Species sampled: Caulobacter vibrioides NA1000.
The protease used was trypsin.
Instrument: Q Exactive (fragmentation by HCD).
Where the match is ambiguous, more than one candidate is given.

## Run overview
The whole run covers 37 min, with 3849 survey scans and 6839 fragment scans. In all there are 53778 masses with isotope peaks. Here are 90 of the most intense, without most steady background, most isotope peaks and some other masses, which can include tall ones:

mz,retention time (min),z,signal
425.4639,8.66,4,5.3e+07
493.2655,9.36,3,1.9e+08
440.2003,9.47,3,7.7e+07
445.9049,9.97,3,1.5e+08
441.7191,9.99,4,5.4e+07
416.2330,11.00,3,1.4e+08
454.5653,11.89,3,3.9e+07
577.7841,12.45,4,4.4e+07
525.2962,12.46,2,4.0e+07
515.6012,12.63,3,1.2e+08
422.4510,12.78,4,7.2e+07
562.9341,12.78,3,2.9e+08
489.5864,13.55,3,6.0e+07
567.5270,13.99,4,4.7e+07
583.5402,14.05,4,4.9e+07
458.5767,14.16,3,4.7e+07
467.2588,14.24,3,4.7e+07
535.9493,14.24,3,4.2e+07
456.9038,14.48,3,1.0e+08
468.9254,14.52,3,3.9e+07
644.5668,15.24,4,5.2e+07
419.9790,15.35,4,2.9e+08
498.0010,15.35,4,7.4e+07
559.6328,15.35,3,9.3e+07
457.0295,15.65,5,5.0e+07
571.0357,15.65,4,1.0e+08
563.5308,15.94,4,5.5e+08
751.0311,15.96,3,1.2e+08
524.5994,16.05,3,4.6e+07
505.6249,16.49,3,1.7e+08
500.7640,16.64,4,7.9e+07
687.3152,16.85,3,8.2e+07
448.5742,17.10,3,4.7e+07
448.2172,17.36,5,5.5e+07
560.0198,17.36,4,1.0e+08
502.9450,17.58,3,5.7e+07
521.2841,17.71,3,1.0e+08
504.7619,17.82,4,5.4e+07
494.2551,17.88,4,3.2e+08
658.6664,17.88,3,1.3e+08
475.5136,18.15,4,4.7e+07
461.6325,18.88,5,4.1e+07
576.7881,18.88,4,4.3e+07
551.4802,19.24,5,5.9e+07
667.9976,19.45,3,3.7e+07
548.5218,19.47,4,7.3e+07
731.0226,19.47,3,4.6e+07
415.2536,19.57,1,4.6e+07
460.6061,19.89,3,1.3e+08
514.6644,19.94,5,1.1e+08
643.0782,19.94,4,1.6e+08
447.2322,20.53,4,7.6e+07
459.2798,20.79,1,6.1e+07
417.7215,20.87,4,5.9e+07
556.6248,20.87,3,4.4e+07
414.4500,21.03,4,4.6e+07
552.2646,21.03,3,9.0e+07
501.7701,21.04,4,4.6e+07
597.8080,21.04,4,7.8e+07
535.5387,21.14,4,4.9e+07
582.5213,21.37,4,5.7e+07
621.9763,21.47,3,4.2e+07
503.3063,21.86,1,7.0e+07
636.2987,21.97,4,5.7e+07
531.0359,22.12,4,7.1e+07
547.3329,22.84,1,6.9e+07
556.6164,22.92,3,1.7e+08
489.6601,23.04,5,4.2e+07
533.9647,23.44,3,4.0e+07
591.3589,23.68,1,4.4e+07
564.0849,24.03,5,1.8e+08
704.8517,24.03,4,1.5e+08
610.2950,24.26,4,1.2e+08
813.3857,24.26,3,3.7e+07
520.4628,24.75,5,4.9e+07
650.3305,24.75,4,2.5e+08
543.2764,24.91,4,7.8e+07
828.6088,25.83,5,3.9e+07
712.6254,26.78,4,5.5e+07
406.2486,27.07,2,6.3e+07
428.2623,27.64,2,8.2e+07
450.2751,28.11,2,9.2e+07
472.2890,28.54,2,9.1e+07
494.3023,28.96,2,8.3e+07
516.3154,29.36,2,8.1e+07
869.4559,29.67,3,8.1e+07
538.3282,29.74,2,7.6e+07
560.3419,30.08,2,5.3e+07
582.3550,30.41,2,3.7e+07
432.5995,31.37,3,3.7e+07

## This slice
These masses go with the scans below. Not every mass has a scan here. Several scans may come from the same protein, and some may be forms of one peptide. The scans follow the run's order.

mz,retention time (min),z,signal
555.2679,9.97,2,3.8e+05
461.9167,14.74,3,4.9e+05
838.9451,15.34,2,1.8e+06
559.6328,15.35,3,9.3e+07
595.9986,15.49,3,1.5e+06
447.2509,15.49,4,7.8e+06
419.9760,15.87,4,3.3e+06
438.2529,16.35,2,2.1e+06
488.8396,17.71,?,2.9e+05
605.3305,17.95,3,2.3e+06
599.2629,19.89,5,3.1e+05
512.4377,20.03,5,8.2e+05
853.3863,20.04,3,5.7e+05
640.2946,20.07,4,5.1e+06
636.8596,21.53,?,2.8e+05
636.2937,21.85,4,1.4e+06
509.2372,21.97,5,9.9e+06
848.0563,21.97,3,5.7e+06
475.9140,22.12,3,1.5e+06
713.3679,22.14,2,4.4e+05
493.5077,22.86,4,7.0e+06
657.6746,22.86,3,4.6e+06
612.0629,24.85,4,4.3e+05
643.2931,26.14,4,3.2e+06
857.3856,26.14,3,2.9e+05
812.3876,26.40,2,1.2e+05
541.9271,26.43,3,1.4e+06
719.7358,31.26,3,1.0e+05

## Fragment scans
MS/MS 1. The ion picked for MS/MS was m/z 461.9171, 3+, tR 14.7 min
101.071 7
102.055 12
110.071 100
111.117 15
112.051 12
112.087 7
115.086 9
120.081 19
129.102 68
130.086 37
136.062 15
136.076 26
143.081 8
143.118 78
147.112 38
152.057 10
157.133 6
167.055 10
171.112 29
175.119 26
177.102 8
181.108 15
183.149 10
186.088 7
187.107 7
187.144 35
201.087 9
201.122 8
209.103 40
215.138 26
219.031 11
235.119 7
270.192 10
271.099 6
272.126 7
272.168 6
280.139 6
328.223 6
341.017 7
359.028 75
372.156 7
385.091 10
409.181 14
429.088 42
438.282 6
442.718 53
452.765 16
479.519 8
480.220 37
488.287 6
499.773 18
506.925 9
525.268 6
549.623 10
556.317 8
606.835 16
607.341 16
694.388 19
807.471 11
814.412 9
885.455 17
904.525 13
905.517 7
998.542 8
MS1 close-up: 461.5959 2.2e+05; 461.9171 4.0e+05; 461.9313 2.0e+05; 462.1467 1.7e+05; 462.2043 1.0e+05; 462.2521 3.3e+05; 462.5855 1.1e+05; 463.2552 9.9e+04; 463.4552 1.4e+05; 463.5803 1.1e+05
Interpretation: HAAEAPLYRVEK - confident, 99%
From: DUF2794 domain-containing protein (CCNA_03779, A0A0H3CCI8)
Fragment matches:
m/z 102.055: imm E
m/z 110.071: imm H
m/z 112.087: imm R-NH3
m/z 129.102: y1-H2O
m/z 130.086: y1-NH3
m/z 136.076: imm Y
m/z 147.112: y1
m/z 181.108: a2
m/z 209.103: b2
m/z 272.126: internal AAE
m/z 280.139: b3
m/z 409.181: b4
m/z 452.765: y7^2
m/z 480.220: b5
m/z 488.287: y8^2
m/z 694.388: y5
m/z 807.471: y6
m/z 904.525: y7

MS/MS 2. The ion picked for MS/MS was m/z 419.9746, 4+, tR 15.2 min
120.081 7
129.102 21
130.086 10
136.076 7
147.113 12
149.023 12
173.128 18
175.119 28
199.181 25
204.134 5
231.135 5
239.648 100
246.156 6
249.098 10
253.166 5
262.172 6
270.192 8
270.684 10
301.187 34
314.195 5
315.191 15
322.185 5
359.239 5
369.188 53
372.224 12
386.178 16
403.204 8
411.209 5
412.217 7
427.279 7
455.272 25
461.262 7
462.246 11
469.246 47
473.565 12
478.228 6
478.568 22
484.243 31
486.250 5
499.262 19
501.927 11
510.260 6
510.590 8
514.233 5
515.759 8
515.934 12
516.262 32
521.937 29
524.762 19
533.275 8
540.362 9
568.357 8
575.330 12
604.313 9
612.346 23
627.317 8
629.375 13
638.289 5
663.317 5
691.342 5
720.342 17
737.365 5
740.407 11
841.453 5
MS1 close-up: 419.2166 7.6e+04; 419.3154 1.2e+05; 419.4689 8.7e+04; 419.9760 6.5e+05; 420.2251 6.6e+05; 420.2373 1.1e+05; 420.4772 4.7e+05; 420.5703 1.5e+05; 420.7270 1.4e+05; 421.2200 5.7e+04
Interpretation: LIRNDQTVGSDFRR - confident, 99%
From: Uncharacterized protein (CCNA_03557, A0A0H3CBW5)
Fragment matches:
m/z 120.081: imm F
m/z 175.119: y1
m/z 199.181: a2
m/z 231.135: y3-NH3^2
m/z 239.648: y3^2
m/z 314.195: y2-NH3
m/z 369.188: y6^2
m/z 386.178: internal RND
m/z 461.262: y3-NH3
m/z 462.246: b8-NH3^2
m/z 469.246: y8^2
m/z 484.243: y12^3
m/z 499.262: internal IRND
m/z 514.233: internal RNDQ
m/z 521.937: y13^3
m/z 524.762: y9-NH3^2
m/z 533.275: y9^2
m/z 612.346: b5
m/z 663.317: y5-NH3
m/z 720.342: y6-NH3
m/z 737.365: y6
m/z 740.407: b6
m/z 841.453: b7
Apparently also in the isolation window: LRGQLSTMAPGK (3+), giving y1 147.113, y2 204.134, b2 270.192, y3 301.187, y4 372.224, b4 455.272, b5 568.357, y6 604.313, y7 691.342

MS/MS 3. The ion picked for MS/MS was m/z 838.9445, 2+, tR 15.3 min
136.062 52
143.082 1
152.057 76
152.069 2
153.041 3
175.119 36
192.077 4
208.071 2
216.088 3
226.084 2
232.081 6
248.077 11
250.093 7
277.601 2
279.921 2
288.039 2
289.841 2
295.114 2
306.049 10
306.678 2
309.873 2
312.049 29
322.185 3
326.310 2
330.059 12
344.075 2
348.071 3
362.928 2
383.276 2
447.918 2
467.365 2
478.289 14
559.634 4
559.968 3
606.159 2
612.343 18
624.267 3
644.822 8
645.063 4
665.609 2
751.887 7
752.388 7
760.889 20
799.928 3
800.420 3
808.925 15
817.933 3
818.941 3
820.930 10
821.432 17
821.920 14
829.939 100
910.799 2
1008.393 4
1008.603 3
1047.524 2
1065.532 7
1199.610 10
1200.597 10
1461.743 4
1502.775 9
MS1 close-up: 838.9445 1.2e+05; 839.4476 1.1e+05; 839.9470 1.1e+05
Interpretation: LIRNDQTVGSDFRR - probable, 90%
From: Uncharacterized protein (CCNA_03557, A0A0H3CBW5)
Fragment matches:
m/z 175.119: y1
m/z 383.276: b3
m/z 478.289: y3
m/z 612.343: b5
m/z 751.887: b13^2
m/z 752.388: b13^2 13C
m/z 829.939: parent-H2O^2
m/z 1047.524: y9-H2O
m/z 1065.532: y9
m/z 1199.610: b11
m/z 1502.775: b13

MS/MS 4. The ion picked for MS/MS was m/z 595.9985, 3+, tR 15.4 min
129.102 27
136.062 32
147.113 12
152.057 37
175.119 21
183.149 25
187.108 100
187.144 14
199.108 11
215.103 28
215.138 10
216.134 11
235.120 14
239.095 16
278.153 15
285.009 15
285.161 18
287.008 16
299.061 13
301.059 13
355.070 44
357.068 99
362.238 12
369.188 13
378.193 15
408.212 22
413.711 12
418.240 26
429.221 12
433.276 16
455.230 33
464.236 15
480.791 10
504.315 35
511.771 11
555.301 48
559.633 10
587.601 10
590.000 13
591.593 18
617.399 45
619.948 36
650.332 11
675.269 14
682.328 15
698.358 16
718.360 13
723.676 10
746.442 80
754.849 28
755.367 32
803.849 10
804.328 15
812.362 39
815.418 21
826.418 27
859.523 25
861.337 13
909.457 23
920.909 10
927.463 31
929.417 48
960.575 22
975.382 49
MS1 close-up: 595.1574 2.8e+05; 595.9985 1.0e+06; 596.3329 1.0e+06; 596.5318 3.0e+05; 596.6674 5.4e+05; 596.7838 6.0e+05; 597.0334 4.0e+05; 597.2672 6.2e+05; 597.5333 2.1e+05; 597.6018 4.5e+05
Interpretation: TGRNPATGATIEIAASKK - confident, 99%
From: DNA-binding protein HU (CCNA_02416, A0A0H3CAE3)
Fragment matches:
m/z 129.102: y1-H2O
m/z 147.113: y1
m/z 362.238: y3
m/z 369.188: b8-H2O^2
m/z 378.193: b8^2
m/z 413.711: b9^2
m/z 429.221: b4
m/z 433.276: y4
m/z 455.230: b10-H2O^2
m/z 464.236: b10^2
m/z 480.791: y9^2
m/z 504.315: y5
m/z 511.771: b11-H2O^2
m/z 590.000: parent-H2O^3
m/z 617.399: y6
m/z 698.358: b7
m/z 746.442: y7
m/z 826.418: b9
m/z 859.523: y8
m/z 909.457: b10-H2O
m/z 927.463: b10
m/z 960.575: y9

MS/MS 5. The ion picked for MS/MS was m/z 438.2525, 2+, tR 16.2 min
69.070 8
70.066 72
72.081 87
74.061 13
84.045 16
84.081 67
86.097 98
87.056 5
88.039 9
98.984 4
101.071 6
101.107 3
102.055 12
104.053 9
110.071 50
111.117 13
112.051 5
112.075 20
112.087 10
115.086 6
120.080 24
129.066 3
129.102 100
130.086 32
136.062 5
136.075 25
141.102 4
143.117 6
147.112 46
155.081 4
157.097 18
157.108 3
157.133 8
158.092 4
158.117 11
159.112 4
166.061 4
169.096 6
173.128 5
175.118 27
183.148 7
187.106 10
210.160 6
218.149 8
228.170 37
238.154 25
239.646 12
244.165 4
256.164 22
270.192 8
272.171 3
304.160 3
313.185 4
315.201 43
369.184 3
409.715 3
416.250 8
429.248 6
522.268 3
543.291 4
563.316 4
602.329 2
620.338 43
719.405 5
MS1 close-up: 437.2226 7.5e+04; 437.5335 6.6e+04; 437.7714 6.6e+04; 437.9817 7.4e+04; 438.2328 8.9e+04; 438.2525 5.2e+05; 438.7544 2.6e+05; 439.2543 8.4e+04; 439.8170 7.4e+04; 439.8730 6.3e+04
Interpretation: (fo)-KVGFTPAK - likely, 75%; alternatively K(fo)VGFTPAK - unlikely, 15%
These differ only in where the modification sits.
From: DNA-binding protein HU (CCNA_02416, A0A0H3CAE3)
Fragment matches, assuming the first:
m/z 70.066: imm P
m/z 72.081: imm V
m/z 74.061: imm T
m/z 84.081: imm K-NH3
m/z 101.107: imm K
m/z 120.080: imm F
m/z 129.102: a1
m/z 130.086: y1-NH3
m/z 141.102: internal PA-CO
m/z 147.112: y1
m/z 157.097: b1
m/z 169.096: internal PA
m/z 218.149: y2
m/z 228.170: a2
m/z 238.154: b2-H2O
m/z 256.164: b2
m/z 313.185: b3
m/z 315.201: y3
m/z 416.250: y4
m/z 429.248: parent-H2O^2
m/z 543.291: b5-H2O
m/z 563.316: y5
m/z 602.329: y6-H2O
m/z 620.338: y6
m/z 719.405: y7

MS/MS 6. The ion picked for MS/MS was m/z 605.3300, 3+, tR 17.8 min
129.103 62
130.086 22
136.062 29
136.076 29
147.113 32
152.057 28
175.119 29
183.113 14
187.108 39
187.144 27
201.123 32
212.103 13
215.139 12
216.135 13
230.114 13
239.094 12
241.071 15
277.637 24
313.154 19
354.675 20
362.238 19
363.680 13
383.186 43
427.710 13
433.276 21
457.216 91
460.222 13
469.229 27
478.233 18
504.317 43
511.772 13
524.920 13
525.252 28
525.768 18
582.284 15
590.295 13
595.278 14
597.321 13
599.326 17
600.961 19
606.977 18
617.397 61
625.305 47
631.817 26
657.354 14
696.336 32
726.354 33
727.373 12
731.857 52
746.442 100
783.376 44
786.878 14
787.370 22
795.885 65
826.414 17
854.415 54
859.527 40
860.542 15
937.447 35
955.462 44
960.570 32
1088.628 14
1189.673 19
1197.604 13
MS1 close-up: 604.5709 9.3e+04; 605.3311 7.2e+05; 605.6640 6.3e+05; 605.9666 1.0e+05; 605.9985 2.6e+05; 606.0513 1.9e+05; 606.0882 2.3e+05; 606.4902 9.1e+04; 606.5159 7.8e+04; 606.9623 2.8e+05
Relative to scan 4, this peptide measures about 27.99 Da heavier. The peaks in common include scan 4's y1, y3, y4, y5, y6, y7, y8 and y9. Moved by the same mass, divided by the ion's charge: that scan's b4 to 457.216, b7 to 726.354, b9 to 854.415, b9^2 to 427.710, b10 to 955.462.
Interpretation: (fo)-TGRNPATGATIEIAASKK - probable, 85%
From: DNA-binding protein HU (CCNA_02416, A0A0H3CAE3)
Fragment matches:
m/z 129.103: y1-H2O
m/z 130.086: y1-NH3
m/z 147.113: y1
m/z 187.144: internal TI-CO
m/z 212.103: internal NP
m/z 215.139: internal TI
m/z 216.135: internal SK
m/z 230.114: internal ATG
m/z 277.637: b5^2
m/z 313.154: b6^2
m/z 354.675: b7-H2O^2
m/z 362.238: y3
m/z 363.680: b7^2
m/z 383.186: b8-H2O^2
m/z 427.710: b9^2
m/z 433.276: y4
m/z 457.216: b4
m/z 469.229: b10-H2O^2
m/z 478.233: b10^2
m/z 504.317: y5
m/z 525.768: b11-H2O^2
m/z 590.295: b12-H2O^2
m/z 599.326: parent-H2O^3
m/z 617.397: y6
m/z 625.305: b6
m/z 726.354: b7
m/z 746.442: y7
m/z 783.376: b8
m/z 826.414: a9
m/z 854.415: b9
m/z 859.527: y8
m/z 937.447: b10-H2O
m/z 955.462: b10
m/z 960.570: y9
m/z 1088.628: y11
m/z 1189.673: y12

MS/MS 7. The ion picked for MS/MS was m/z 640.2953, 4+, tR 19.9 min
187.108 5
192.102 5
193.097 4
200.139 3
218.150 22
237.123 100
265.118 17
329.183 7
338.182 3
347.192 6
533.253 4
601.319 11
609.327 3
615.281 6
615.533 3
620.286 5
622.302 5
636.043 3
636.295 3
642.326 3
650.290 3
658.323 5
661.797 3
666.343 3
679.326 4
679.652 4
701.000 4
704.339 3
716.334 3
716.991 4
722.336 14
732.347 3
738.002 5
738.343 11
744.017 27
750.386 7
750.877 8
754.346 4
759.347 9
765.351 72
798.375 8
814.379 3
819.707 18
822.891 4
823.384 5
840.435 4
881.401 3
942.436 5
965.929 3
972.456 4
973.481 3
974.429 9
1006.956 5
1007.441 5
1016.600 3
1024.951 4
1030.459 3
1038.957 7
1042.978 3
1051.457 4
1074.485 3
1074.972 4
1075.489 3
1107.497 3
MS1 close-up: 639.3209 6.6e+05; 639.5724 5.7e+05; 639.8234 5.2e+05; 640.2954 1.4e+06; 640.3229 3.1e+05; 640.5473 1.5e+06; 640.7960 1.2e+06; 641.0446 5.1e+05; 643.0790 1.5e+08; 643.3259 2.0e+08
Interpretation: TYEEVERTLDRDHFM(ox)SADEAK - confident, 99%
From: ATP-dependent Clp protease proteolytic subunit (clpP, B8GX16)
Fragment matches:
m/z 200.139: y2-H2O
m/z 218.150: y2
m/z 237.123: a2
m/z 265.118: b2
m/z 329.183: y3-H2O
m/z 347.192: y3
m/z 533.253: y5
m/z 620.286: y6
m/z 636.043: parent-NH3^4
m/z 636.295: parent-NH3^4 13C
m/z 661.797: y11^2
m/z 679.326: y17^3
m/z 722.336: y18^3
m/z 738.002: b18^3
m/z 738.343: b18^3 13C
m/z 754.346: b12^2
m/z 765.351: y19^3
m/z 814.379: b13-NH3^2
m/z 819.707: y20^3
m/z 822.891: b13^2
m/z 1051.457: y9
m/z 1074.485: y18-NH3^2

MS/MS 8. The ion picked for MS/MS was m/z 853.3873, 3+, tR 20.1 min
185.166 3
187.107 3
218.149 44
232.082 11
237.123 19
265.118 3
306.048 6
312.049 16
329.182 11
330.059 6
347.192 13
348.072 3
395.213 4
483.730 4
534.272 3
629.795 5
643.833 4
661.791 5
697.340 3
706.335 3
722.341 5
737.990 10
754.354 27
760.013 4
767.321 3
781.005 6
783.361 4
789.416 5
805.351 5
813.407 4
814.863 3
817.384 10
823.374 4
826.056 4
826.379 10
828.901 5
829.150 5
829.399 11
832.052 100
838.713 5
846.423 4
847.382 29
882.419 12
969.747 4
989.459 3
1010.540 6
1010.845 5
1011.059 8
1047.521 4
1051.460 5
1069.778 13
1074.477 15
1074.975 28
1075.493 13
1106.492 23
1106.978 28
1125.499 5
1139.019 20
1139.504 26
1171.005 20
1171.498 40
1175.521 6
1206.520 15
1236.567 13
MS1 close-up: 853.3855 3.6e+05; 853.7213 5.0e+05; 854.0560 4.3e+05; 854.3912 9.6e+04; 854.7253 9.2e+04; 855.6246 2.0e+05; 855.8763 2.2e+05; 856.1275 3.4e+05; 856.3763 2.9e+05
The same neutral mass as scan 7, in a different charge state and at about the same time. The peaks in common include scan 7's b2, b12^2, y2, y3, y9 and y11^2.
Interpretation: TYEEVERTLDRDHFM(ox)SADEAK - probable, 90%
From: ATP-dependent Clp protease proteolytic subunit (clpP, B8GX16)
Fragment matches:
m/z 218.149: y2
m/z 237.123: a2
m/z 265.118: b2
m/z 329.182: y3-H2O
m/z 347.192: y3
m/z 629.795: y11-CH4SO^2
m/z 661.791: y11^2
m/z 754.354: b12^2
m/z 767.321: y7
m/z 826.379: y14^2
m/z 832.052: parent-CH4SO^3
m/z 847.382: parent-H2O^3
m/z 1051.460: y9
m/z 1074.477: y18-NH3^2
m/z 1074.975: y18-NH3^2 13C
m/z 1106.492: b18^2
m/z 1139.019: y19-NH3^2
m/z 1171.005: b19^2
m/z 1171.498: b19^2 13C
m/z 1206.520: b20^2
m/z 1236.567: b10

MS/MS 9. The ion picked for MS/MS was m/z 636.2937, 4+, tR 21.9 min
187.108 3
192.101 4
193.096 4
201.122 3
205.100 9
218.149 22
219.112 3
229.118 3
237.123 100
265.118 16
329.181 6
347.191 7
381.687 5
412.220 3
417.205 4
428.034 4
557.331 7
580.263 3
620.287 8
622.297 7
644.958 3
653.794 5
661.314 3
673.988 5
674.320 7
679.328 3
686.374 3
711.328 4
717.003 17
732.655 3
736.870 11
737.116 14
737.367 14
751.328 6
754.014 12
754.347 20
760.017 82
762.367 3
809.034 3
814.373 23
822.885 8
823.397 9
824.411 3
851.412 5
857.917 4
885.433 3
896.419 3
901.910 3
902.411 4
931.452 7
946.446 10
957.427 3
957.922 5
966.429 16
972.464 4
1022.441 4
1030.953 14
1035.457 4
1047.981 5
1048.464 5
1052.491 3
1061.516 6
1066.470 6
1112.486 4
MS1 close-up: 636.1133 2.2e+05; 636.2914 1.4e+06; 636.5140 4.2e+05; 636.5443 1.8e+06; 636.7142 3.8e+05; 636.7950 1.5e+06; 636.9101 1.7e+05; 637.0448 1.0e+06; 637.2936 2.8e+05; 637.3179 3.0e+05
Relative to scan 8, this peptide measures about 15.99 Da lighter. Shared peaks include that scan's b2, b12^2, y2 and y3. Moved by the same mass, divided by the ion's charge: scan 8's y9 to 1035.457, y11^2 to 653.794.
Interpretation: TYEEVERTLDRDHFMSADEAK - confident, 99%
From: ATP-dependent Clp protease proteolytic subunit (clpP, B8GX16)
Fragment matches:
m/z 201.122: y2-NH3
m/z 218.149: y2
m/z 229.118: internal EV
m/z 237.123: a2
m/z 265.118: b2
m/z 329.181: y3-H2O
m/z 347.191: y3
m/z 620.287: y6
m/z 653.794: y11^2
m/z 673.988: y17^3
m/z 674.320: y17^3 13C
m/z 717.003: y18^3
m/z 732.655: b18^3
m/z 754.347: b12^2
m/z 760.017: y19^3
m/z 814.373: y20^3
m/z 822.885: b13^2
m/z 896.419: b14^2
m/z 1035.457: y9

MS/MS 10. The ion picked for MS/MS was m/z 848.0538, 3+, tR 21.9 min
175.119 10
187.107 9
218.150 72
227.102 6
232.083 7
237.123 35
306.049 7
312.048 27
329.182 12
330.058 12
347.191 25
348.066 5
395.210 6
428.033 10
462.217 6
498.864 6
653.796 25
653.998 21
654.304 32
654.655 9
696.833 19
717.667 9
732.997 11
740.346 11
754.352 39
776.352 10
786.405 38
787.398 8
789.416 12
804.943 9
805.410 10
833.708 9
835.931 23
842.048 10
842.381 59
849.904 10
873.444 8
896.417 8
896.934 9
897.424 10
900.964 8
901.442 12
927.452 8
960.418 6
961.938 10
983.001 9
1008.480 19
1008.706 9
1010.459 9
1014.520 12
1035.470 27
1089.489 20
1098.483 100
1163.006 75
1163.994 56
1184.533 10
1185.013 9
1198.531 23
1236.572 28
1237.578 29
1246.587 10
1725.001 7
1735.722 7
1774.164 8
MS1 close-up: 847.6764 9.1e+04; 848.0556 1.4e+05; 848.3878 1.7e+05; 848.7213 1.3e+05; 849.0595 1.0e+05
Same neutral mass as scan 9, in a different charge state and at about the same time. The peaks in common include scan 9's b12^2, b14^2, y2, y3 and y11^2.
Interpretation: TYEEVERTLDRDHFMSADEAK - confident, 99%
From: ATP-dependent Clp protease proteolytic subunit (clpP, B8GX16)
Fragment matches:
m/z 218.150: y2
m/z 237.123: a2
m/z 329.182: y3-H2O
m/z 347.191: y3
m/z 462.217: y4
m/z 653.796: y11^2
m/z 654.304: y11^2 13C
m/z 696.833: b11^2
m/z 754.352: b12^2
m/z 842.048: parent-H2O^3
m/z 842.381: parent-NH3^3
m/z 896.417: b14^2
m/z 961.938: b15^2
m/z 1089.489: b18-H2O^2
m/z 1098.483: b18^2
m/z 1163.006: b19^2
m/z 1198.531: b20^2
m/z 1236.572: b10
m/z 1237.578: b10 13C

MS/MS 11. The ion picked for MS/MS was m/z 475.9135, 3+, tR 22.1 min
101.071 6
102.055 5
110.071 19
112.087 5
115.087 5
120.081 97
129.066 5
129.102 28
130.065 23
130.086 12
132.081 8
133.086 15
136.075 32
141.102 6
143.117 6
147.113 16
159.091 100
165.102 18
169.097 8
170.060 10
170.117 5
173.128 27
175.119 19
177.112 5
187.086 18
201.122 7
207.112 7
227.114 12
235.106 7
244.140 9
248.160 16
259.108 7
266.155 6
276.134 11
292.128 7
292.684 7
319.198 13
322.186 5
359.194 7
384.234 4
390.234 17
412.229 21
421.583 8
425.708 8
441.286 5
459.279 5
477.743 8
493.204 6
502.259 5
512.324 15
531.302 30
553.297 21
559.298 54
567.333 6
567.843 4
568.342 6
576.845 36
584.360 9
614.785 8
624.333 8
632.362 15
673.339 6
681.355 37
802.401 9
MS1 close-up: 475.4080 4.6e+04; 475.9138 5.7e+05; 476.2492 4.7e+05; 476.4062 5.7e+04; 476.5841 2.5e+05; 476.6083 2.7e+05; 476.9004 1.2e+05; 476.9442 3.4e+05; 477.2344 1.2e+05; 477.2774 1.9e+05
Interpretation: SRPAFWGAYAATK - confident, 99%
From: Short chain dehydrogenase (CCNA_01728, A0A0H3C836)
Fragment matches:
m/z 101.071: internal GA-CO
m/z 112.087: imm R-NH3
m/z 120.081: imm F
m/z 129.066: internal GA
m/z 129.102: y1-H2O
m/z 130.086: y1-NH3
m/z 136.075: imm Y
m/z 141.102: internal PA-CO
m/z 147.113: y1
m/z 159.091: imm W
m/z 169.097: internal PA
m/z 207.112: internal AY-CO
m/z 227.114: b2-NH3
m/z 235.106: internal AY
m/z 244.140: b2
m/z 248.160: y2
m/z 292.128: internal GAY
m/z 319.198: y3
m/z 384.234: a4
m/z 390.234: y4
m/z 412.229: b4
m/z 425.708: y8-NH3^2
m/z 531.302: a5
m/z 553.297: y5
m/z 559.298: b5
m/z 624.333: y6
m/z 681.355: y7
m/z 802.401: b7

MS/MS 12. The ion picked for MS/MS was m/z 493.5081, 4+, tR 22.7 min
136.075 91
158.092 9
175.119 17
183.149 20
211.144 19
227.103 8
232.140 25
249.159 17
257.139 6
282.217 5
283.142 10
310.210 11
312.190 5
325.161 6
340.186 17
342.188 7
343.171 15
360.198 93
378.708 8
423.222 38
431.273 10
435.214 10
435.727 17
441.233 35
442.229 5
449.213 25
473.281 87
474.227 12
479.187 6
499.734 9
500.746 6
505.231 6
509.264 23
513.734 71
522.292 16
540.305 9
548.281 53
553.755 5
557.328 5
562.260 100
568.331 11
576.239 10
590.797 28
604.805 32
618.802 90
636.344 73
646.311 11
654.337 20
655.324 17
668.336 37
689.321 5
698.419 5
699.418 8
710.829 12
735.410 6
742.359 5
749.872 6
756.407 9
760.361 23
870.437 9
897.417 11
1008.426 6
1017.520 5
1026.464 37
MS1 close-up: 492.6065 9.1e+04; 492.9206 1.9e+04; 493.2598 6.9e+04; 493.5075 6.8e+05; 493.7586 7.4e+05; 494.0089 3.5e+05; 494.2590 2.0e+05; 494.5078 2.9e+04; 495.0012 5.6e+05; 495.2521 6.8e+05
Interpretation: LRYDPDHEPLVYLQGR - confident, 99%
From: FMN reductase (CCNA_02358, A0A0H3CAG3)
Fragment matches:
m/z 136.075: imm Y
m/z 158.092: y1-NH3
m/z 175.119: y1
m/z 183.149: internal PL-CO
m/z 211.144: internal PL
m/z 227.103: internal EP
m/z 232.140: y2
m/z 310.210: internal PLV
m/z 340.186: internal EPL
m/z 342.188: y3-H2O
m/z 343.171: y3-NH3
m/z 360.198: y3
m/z 449.213: b7^2
m/z 473.281: y4
m/z 479.187: internal PDHE
m/z 513.734: b8^2
m/z 548.281: b4
m/z 562.260: b9^2
m/z 576.239: internal PDHEP
m/z 618.802: b10^2
m/z 636.344: y5
m/z 655.324: y11-NH3^2
m/z 668.336: b11^2
m/z 689.321: internal PDHEPL
m/z 735.410: y6
m/z 749.872: b12^2
m/z 760.361: b6
m/z 870.437: b14^2
m/z 897.417: b7
m/z 1026.464: b8

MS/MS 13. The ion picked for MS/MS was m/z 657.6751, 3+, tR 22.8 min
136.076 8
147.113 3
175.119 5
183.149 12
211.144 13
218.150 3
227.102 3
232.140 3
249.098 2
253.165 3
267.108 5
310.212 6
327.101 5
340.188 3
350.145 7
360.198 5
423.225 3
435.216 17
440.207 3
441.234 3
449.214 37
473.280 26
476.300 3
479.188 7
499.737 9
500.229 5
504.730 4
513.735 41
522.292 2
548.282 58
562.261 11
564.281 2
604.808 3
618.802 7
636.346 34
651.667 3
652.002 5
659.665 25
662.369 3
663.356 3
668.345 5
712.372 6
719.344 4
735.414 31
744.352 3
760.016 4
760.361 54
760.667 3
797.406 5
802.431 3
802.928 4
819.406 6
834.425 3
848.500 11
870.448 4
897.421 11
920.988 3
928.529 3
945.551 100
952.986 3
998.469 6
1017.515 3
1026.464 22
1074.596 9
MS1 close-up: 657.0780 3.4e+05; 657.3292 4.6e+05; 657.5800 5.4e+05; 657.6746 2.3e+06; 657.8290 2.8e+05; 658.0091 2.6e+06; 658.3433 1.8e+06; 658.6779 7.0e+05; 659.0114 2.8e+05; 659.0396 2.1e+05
Same neutral mass as scan 12, at another charge and at about the same time. The peaks in common include scan 12's b10^2, b14^2, y1, y2, y3, y4, y5 and y6.
Interpretation: LRYDPDHEPLVYLQGR - confident, 99%
From: FMN reductase (CCNA_02358, A0A0H3CAG3)
Fragment matches:
m/z 136.076: imm Y
m/z 175.119: y1
m/z 183.149: internal PL-CO
m/z 211.144: internal PL
m/z 227.102: internal EP
m/z 232.140: y2
m/z 249.098: internal HE-H2O
m/z 253.165: b2-NH3
m/z 267.108: internal HE
m/z 310.212: internal PLV
m/z 340.188: internal EPL
m/z 350.145: internal PDH
m/z 360.198: y3
m/z 440.207: b7-H2O^2
m/z 449.214: b7^2
m/z 473.280: y4
m/z 479.188: internal PDHE
m/z 504.730: b8-H2O^2
m/z 513.735: b8^2
m/z 548.282: b4
m/z 562.261: b9^2
m/z 618.802: b10^2
m/z 636.346: y5
m/z 651.667: parent-H2O^3
m/z 652.002: parent-NH3^3
m/z 712.372: y12^2
m/z 735.414: y6
m/z 760.361: b6
m/z 797.406: b13-H2O^2
m/z 848.500: y7
m/z 870.448: b14^2
m/z 897.421: b7
m/z 928.529: y8-NH3
m/z 945.551: y8
m/z 998.469: a8
m/z 1026.464: b8
m/z 1074.596: y9

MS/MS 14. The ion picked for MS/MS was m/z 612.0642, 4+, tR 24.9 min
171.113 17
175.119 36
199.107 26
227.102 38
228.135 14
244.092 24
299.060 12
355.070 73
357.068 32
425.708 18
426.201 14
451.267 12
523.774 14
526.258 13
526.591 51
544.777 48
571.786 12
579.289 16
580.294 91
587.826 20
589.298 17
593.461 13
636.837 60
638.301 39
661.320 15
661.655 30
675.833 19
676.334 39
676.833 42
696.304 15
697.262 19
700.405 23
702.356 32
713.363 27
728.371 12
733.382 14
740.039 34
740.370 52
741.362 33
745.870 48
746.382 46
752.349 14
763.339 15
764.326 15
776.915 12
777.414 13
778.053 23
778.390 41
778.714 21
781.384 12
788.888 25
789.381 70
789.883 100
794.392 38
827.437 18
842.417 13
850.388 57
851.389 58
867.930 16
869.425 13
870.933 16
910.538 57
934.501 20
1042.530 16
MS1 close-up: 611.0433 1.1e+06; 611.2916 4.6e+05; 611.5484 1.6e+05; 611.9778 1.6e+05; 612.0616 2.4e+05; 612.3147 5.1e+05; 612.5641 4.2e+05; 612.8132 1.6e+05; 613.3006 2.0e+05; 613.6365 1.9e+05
Interpretation: LNGVRSEAQSMLAGLGEASRQDR - probable, 90%
From: Tetratricopeptide repeat family protein (CCNA_00637, A0A0H3C7F7)
Fragment matches:
m/z 175.119: y1
m/z 228.135: b2
m/z 544.777: y10^2
m/z 571.786: y11-NH3^2
m/z 580.294: y11^2
m/z 636.837: y12^2
m/z 702.356: y13^2
m/z 740.039: y21^3
m/z 740.370: y21^3 13C
m/z 745.870: y14^2
m/z 778.053: y22^3
m/z 778.390: y22^3 13C
m/z 827.437: b8
m/z 1042.530: b10

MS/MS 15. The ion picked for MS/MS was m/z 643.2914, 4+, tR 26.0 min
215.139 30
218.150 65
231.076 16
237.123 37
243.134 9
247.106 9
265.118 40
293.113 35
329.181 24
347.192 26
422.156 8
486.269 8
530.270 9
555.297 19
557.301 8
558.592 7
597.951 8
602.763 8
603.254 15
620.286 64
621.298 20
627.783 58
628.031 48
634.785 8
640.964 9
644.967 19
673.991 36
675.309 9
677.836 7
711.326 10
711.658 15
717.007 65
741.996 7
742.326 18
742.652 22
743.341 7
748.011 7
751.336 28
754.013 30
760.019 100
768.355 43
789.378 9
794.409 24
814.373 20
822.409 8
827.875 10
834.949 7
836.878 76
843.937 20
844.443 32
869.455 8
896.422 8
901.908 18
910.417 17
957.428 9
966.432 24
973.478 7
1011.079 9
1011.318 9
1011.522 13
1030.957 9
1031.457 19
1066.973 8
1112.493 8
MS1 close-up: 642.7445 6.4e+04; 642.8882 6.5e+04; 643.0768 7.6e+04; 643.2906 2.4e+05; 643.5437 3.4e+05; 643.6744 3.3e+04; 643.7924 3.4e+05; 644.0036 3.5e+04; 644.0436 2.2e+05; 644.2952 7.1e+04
Interpretation: (fo)-TYEEVERTLDRDHFMSADEAK - unlikely, 35%; alternatively T(fo)YEEVERTLDRDHFMSADEAK - unlikely, 10%
These differ only in where the modification sits.
From: ATP-dependent Clp protease proteolytic subunit (clpP, B8GX16), if the peptide is right
Fragment matches, assuming the first:
m/z 215.139: internal TL
m/z 218.150: y2
m/z 265.118: a2
m/z 293.113: b2
m/z 329.181: y3-H2O
m/z 347.192: y3
m/z 422.156: b3
m/z 486.269: internal VERT
m/z 597.951: y15^3
m/z 603.254: y6-NH3
m/z 620.286: y6
m/z 640.964: y16^3
m/z 673.991: y17^3
m/z 717.007: y18^3
m/z 741.996: b18^3
m/z 742.326: b18^3 13C
m/z 751.336: y7
m/z 760.019: y19^3
m/z 768.355: b12^2
m/z 814.373: y20^3
m/z 827.875: b13-H2O^2
m/z 836.878: b13^2
m/z 896.422: y15^2
m/z 901.908: b14-NH3^2
m/z 910.417: b14^2
m/z 1112.493: b18^2

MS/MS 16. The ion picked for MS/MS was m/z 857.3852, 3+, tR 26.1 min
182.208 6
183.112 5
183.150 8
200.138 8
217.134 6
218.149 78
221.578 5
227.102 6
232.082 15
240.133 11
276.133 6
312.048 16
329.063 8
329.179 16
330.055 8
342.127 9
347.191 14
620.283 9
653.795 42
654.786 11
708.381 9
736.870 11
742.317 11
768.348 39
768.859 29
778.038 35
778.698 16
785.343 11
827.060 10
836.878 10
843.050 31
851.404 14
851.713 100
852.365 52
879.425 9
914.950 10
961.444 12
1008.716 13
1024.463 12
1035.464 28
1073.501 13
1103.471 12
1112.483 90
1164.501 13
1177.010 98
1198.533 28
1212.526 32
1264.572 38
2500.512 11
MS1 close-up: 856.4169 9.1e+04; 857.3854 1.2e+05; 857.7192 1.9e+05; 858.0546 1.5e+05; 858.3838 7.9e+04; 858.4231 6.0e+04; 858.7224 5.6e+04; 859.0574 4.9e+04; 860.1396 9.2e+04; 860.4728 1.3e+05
Interpretation: (fo)-TYEEVERTLDRDHFMSADEAK - unlikely, 20%; alternatively TYEEVERT(fo)LDRDHFMSADEAK - unlikely, 10%
These differ only in where the modification sits.
From: ATP-dependent Clp protease proteolytic subunit (clpP, B8GX16), if the peptide is right
Fragment matches, assuming the first:
m/z 200.138: y2-H2O
m/z 218.149: y2
m/z 329.179: y3-H2O
m/z 347.191: y3
m/z 620.283: y6
m/z 653.795: y11^2
m/z 768.348: b12^2
m/z 836.878: b13^2
m/z 851.713: parent-NH3^3
m/z 1035.464: y9
m/z 1103.471: b18-H2O^2
m/z 1112.483: b18^2
m/z 1177.010: b19^2
m/z 1212.526: b20^2
m/z 1264.572: b10

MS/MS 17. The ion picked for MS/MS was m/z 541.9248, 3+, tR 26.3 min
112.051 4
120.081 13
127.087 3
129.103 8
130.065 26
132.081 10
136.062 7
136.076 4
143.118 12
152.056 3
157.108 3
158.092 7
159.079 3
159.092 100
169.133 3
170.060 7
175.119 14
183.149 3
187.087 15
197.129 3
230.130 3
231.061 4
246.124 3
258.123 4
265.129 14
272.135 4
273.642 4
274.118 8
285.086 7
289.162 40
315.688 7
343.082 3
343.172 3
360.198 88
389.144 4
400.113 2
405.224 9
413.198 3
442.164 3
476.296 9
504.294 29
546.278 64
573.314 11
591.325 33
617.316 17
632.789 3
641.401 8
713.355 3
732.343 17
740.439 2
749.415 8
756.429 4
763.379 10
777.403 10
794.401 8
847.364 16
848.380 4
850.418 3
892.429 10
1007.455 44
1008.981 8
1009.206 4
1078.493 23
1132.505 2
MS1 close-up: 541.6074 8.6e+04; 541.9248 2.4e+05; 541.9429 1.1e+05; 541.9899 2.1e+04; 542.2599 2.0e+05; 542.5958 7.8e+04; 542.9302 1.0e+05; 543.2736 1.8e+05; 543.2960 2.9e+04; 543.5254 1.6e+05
Interpretation: RFTVSWDDAWAGGR - confident, 99%
From: Uncharacterized protein (CCNA_03557, A0A0H3CBW5)
Fragment matches:
m/z 120.081: imm F
m/z 157.108: y1-H2O
m/z 158.092: y1-NH3
m/z 159.092: imm W
m/z 175.119: y1
m/z 230.130: internal AW-CO
m/z 231.061: internal DD
m/z 246.124: internal SW-CO
m/z 258.123: internal AW
m/z 265.129: y5-NH3^2
m/z 272.135: y3-NH3
m/z 273.642: y5^2
m/z 274.118: internal SW
m/z 289.162: y3
m/z 343.172: y4-NH3
m/z 360.198: y4
m/z 389.144: internal SWD
m/z 405.224: b3
m/z 476.296: a4
m/z 504.294: b4
m/z 546.278: y5
m/z 573.314: b5-H2O
m/z 591.325: b5
m/z 617.316: y6
m/z 632.789: b10^2
m/z 732.343: y7
m/z 777.403: b6
m/z 847.364: y8
m/z 892.429: b7
m/z 1007.455: b8
m/z 1078.493: b9

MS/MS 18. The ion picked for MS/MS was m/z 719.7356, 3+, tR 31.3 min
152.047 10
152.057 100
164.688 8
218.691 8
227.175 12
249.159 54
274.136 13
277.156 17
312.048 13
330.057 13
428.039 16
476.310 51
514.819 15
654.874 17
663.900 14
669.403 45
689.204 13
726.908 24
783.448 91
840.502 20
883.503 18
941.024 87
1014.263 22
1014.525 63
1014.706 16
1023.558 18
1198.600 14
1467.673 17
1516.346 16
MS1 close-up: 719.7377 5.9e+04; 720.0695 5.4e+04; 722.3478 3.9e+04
Interpretation: IYDSIIDTIGDTPLVRLPR - probable, 90%
From: cysteine synthase (CCNA_03740, A0A0H3CE62)
Fragment matches:
m/z 227.175: internal II
m/z 249.159: a2
m/z 277.156: b2
m/z 476.310: y8^2
m/z 669.403: y12^2
m/z 726.908: y13^2
m/z 783.448: y14^2
m/z 883.503: y16^2
m/z 941.024: y17^2

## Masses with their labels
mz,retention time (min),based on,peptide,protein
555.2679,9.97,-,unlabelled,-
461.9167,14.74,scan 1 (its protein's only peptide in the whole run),HAAEAPLYRVEK,DUF2794 domain-containing protein (A0A0H3CCI8) (rests on one peptide)
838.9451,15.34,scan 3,LIRNDQTVGSDFRR,Uncharacterized protein (A0A0H3CBW5)
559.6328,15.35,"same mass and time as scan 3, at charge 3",LIRNDQTVGSDFRR,Uncharacterized protein (A0A0H3CBW5)
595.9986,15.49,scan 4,TGRNPATGATIEIAASKK,DNA-binding protein HU (A0A0H3CAE3)
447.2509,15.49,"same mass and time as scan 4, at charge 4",TGRNPATGATIEIAASKK,DNA-binding protein HU (A0A0H3CAE3)
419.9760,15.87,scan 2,LIRNDQTVGSDFRR,Uncharacterized protein (A0A0H3CBW5)
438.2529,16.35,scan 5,(fo)-KVGFTPAK (site uncertain),DNA-binding protein HU (A0A0H3CAE3)
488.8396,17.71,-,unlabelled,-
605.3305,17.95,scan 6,(fo)-TGRNPATGATIEIAASKK,DNA-binding protein HU (A0A0H3CAE3)
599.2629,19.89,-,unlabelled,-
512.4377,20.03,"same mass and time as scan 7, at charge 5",TYEEVERTLDRDHFM(ox)SADEAK,clpP
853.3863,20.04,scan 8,TYEEVERTLDRDHFM(ox)SADEAK,clpP
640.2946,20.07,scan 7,TYEEVERTLDRDHFM(ox)SADEAK,clpP
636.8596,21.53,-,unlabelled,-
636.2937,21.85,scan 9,TYEEVERTLDRDHFMSADEAK,clpP
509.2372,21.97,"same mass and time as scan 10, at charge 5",TYEEVERTLDRDHFMSADEAK,clpP
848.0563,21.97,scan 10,TYEEVERTLDRDHFMSADEAK,clpP
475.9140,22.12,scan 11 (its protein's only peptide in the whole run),SRPAFWGAYAATK,Short chain dehydrogenase (A0A0H3C836) (rests on one peptide)
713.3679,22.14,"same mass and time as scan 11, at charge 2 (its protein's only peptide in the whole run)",SRPAFWGAYAATK,Short chain dehydrogenase (A0A0H3C836) (rests on one peptide)
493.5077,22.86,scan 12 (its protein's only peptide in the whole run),LRYDPDHEPLVYLQGR,FMN reductase (A0A0H3CAG3) (rests on one peptide)
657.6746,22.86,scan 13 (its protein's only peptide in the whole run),LRYDPDHEPLVYLQGR,FMN reductase (A0A0H3CAG3) (rests on one peptide)
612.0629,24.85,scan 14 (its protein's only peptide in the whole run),LNGVRSEAQSMLAGLGEASRQDR,Tetratricopeptide repeat family protein (A0A0H3C7F7) (rests on one peptide)
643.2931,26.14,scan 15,(fo)-TYEEVERTLDRDHFMSADEAK (only a guess),"clpP, if the peptide is right"
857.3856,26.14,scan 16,(fo)-TYEEVERTLDRDHFMSADEAK (only a guess),"clpP, if the peptide is right"
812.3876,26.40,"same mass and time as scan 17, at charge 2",RFTVSWDDAWAGGR,Uncharacterized protein (A0A0H3CBW5)
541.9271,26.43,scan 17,RFTVSWDDAWAGGR,Uncharacterized protein (A0A0H3CBW5)
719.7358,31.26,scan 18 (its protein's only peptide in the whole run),IYDSIIDTIGDTPLVRLPR,cysteine synthase (A0A0H3CE62) (rests on one peptide)

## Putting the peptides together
- Scans 2, 3 and 17: 2 peptides of Uncharacterized protein (CCNA_03557, A0A0H3CBW5). These scans cover residues 183-209 of its 241 residues.
- Scans 4, 5 and 6: 2 peptides of DNA-binding protein HU (CCNA_02416, A0A0H3CAE3). These scans cover residues 60-84 of its 92 residues.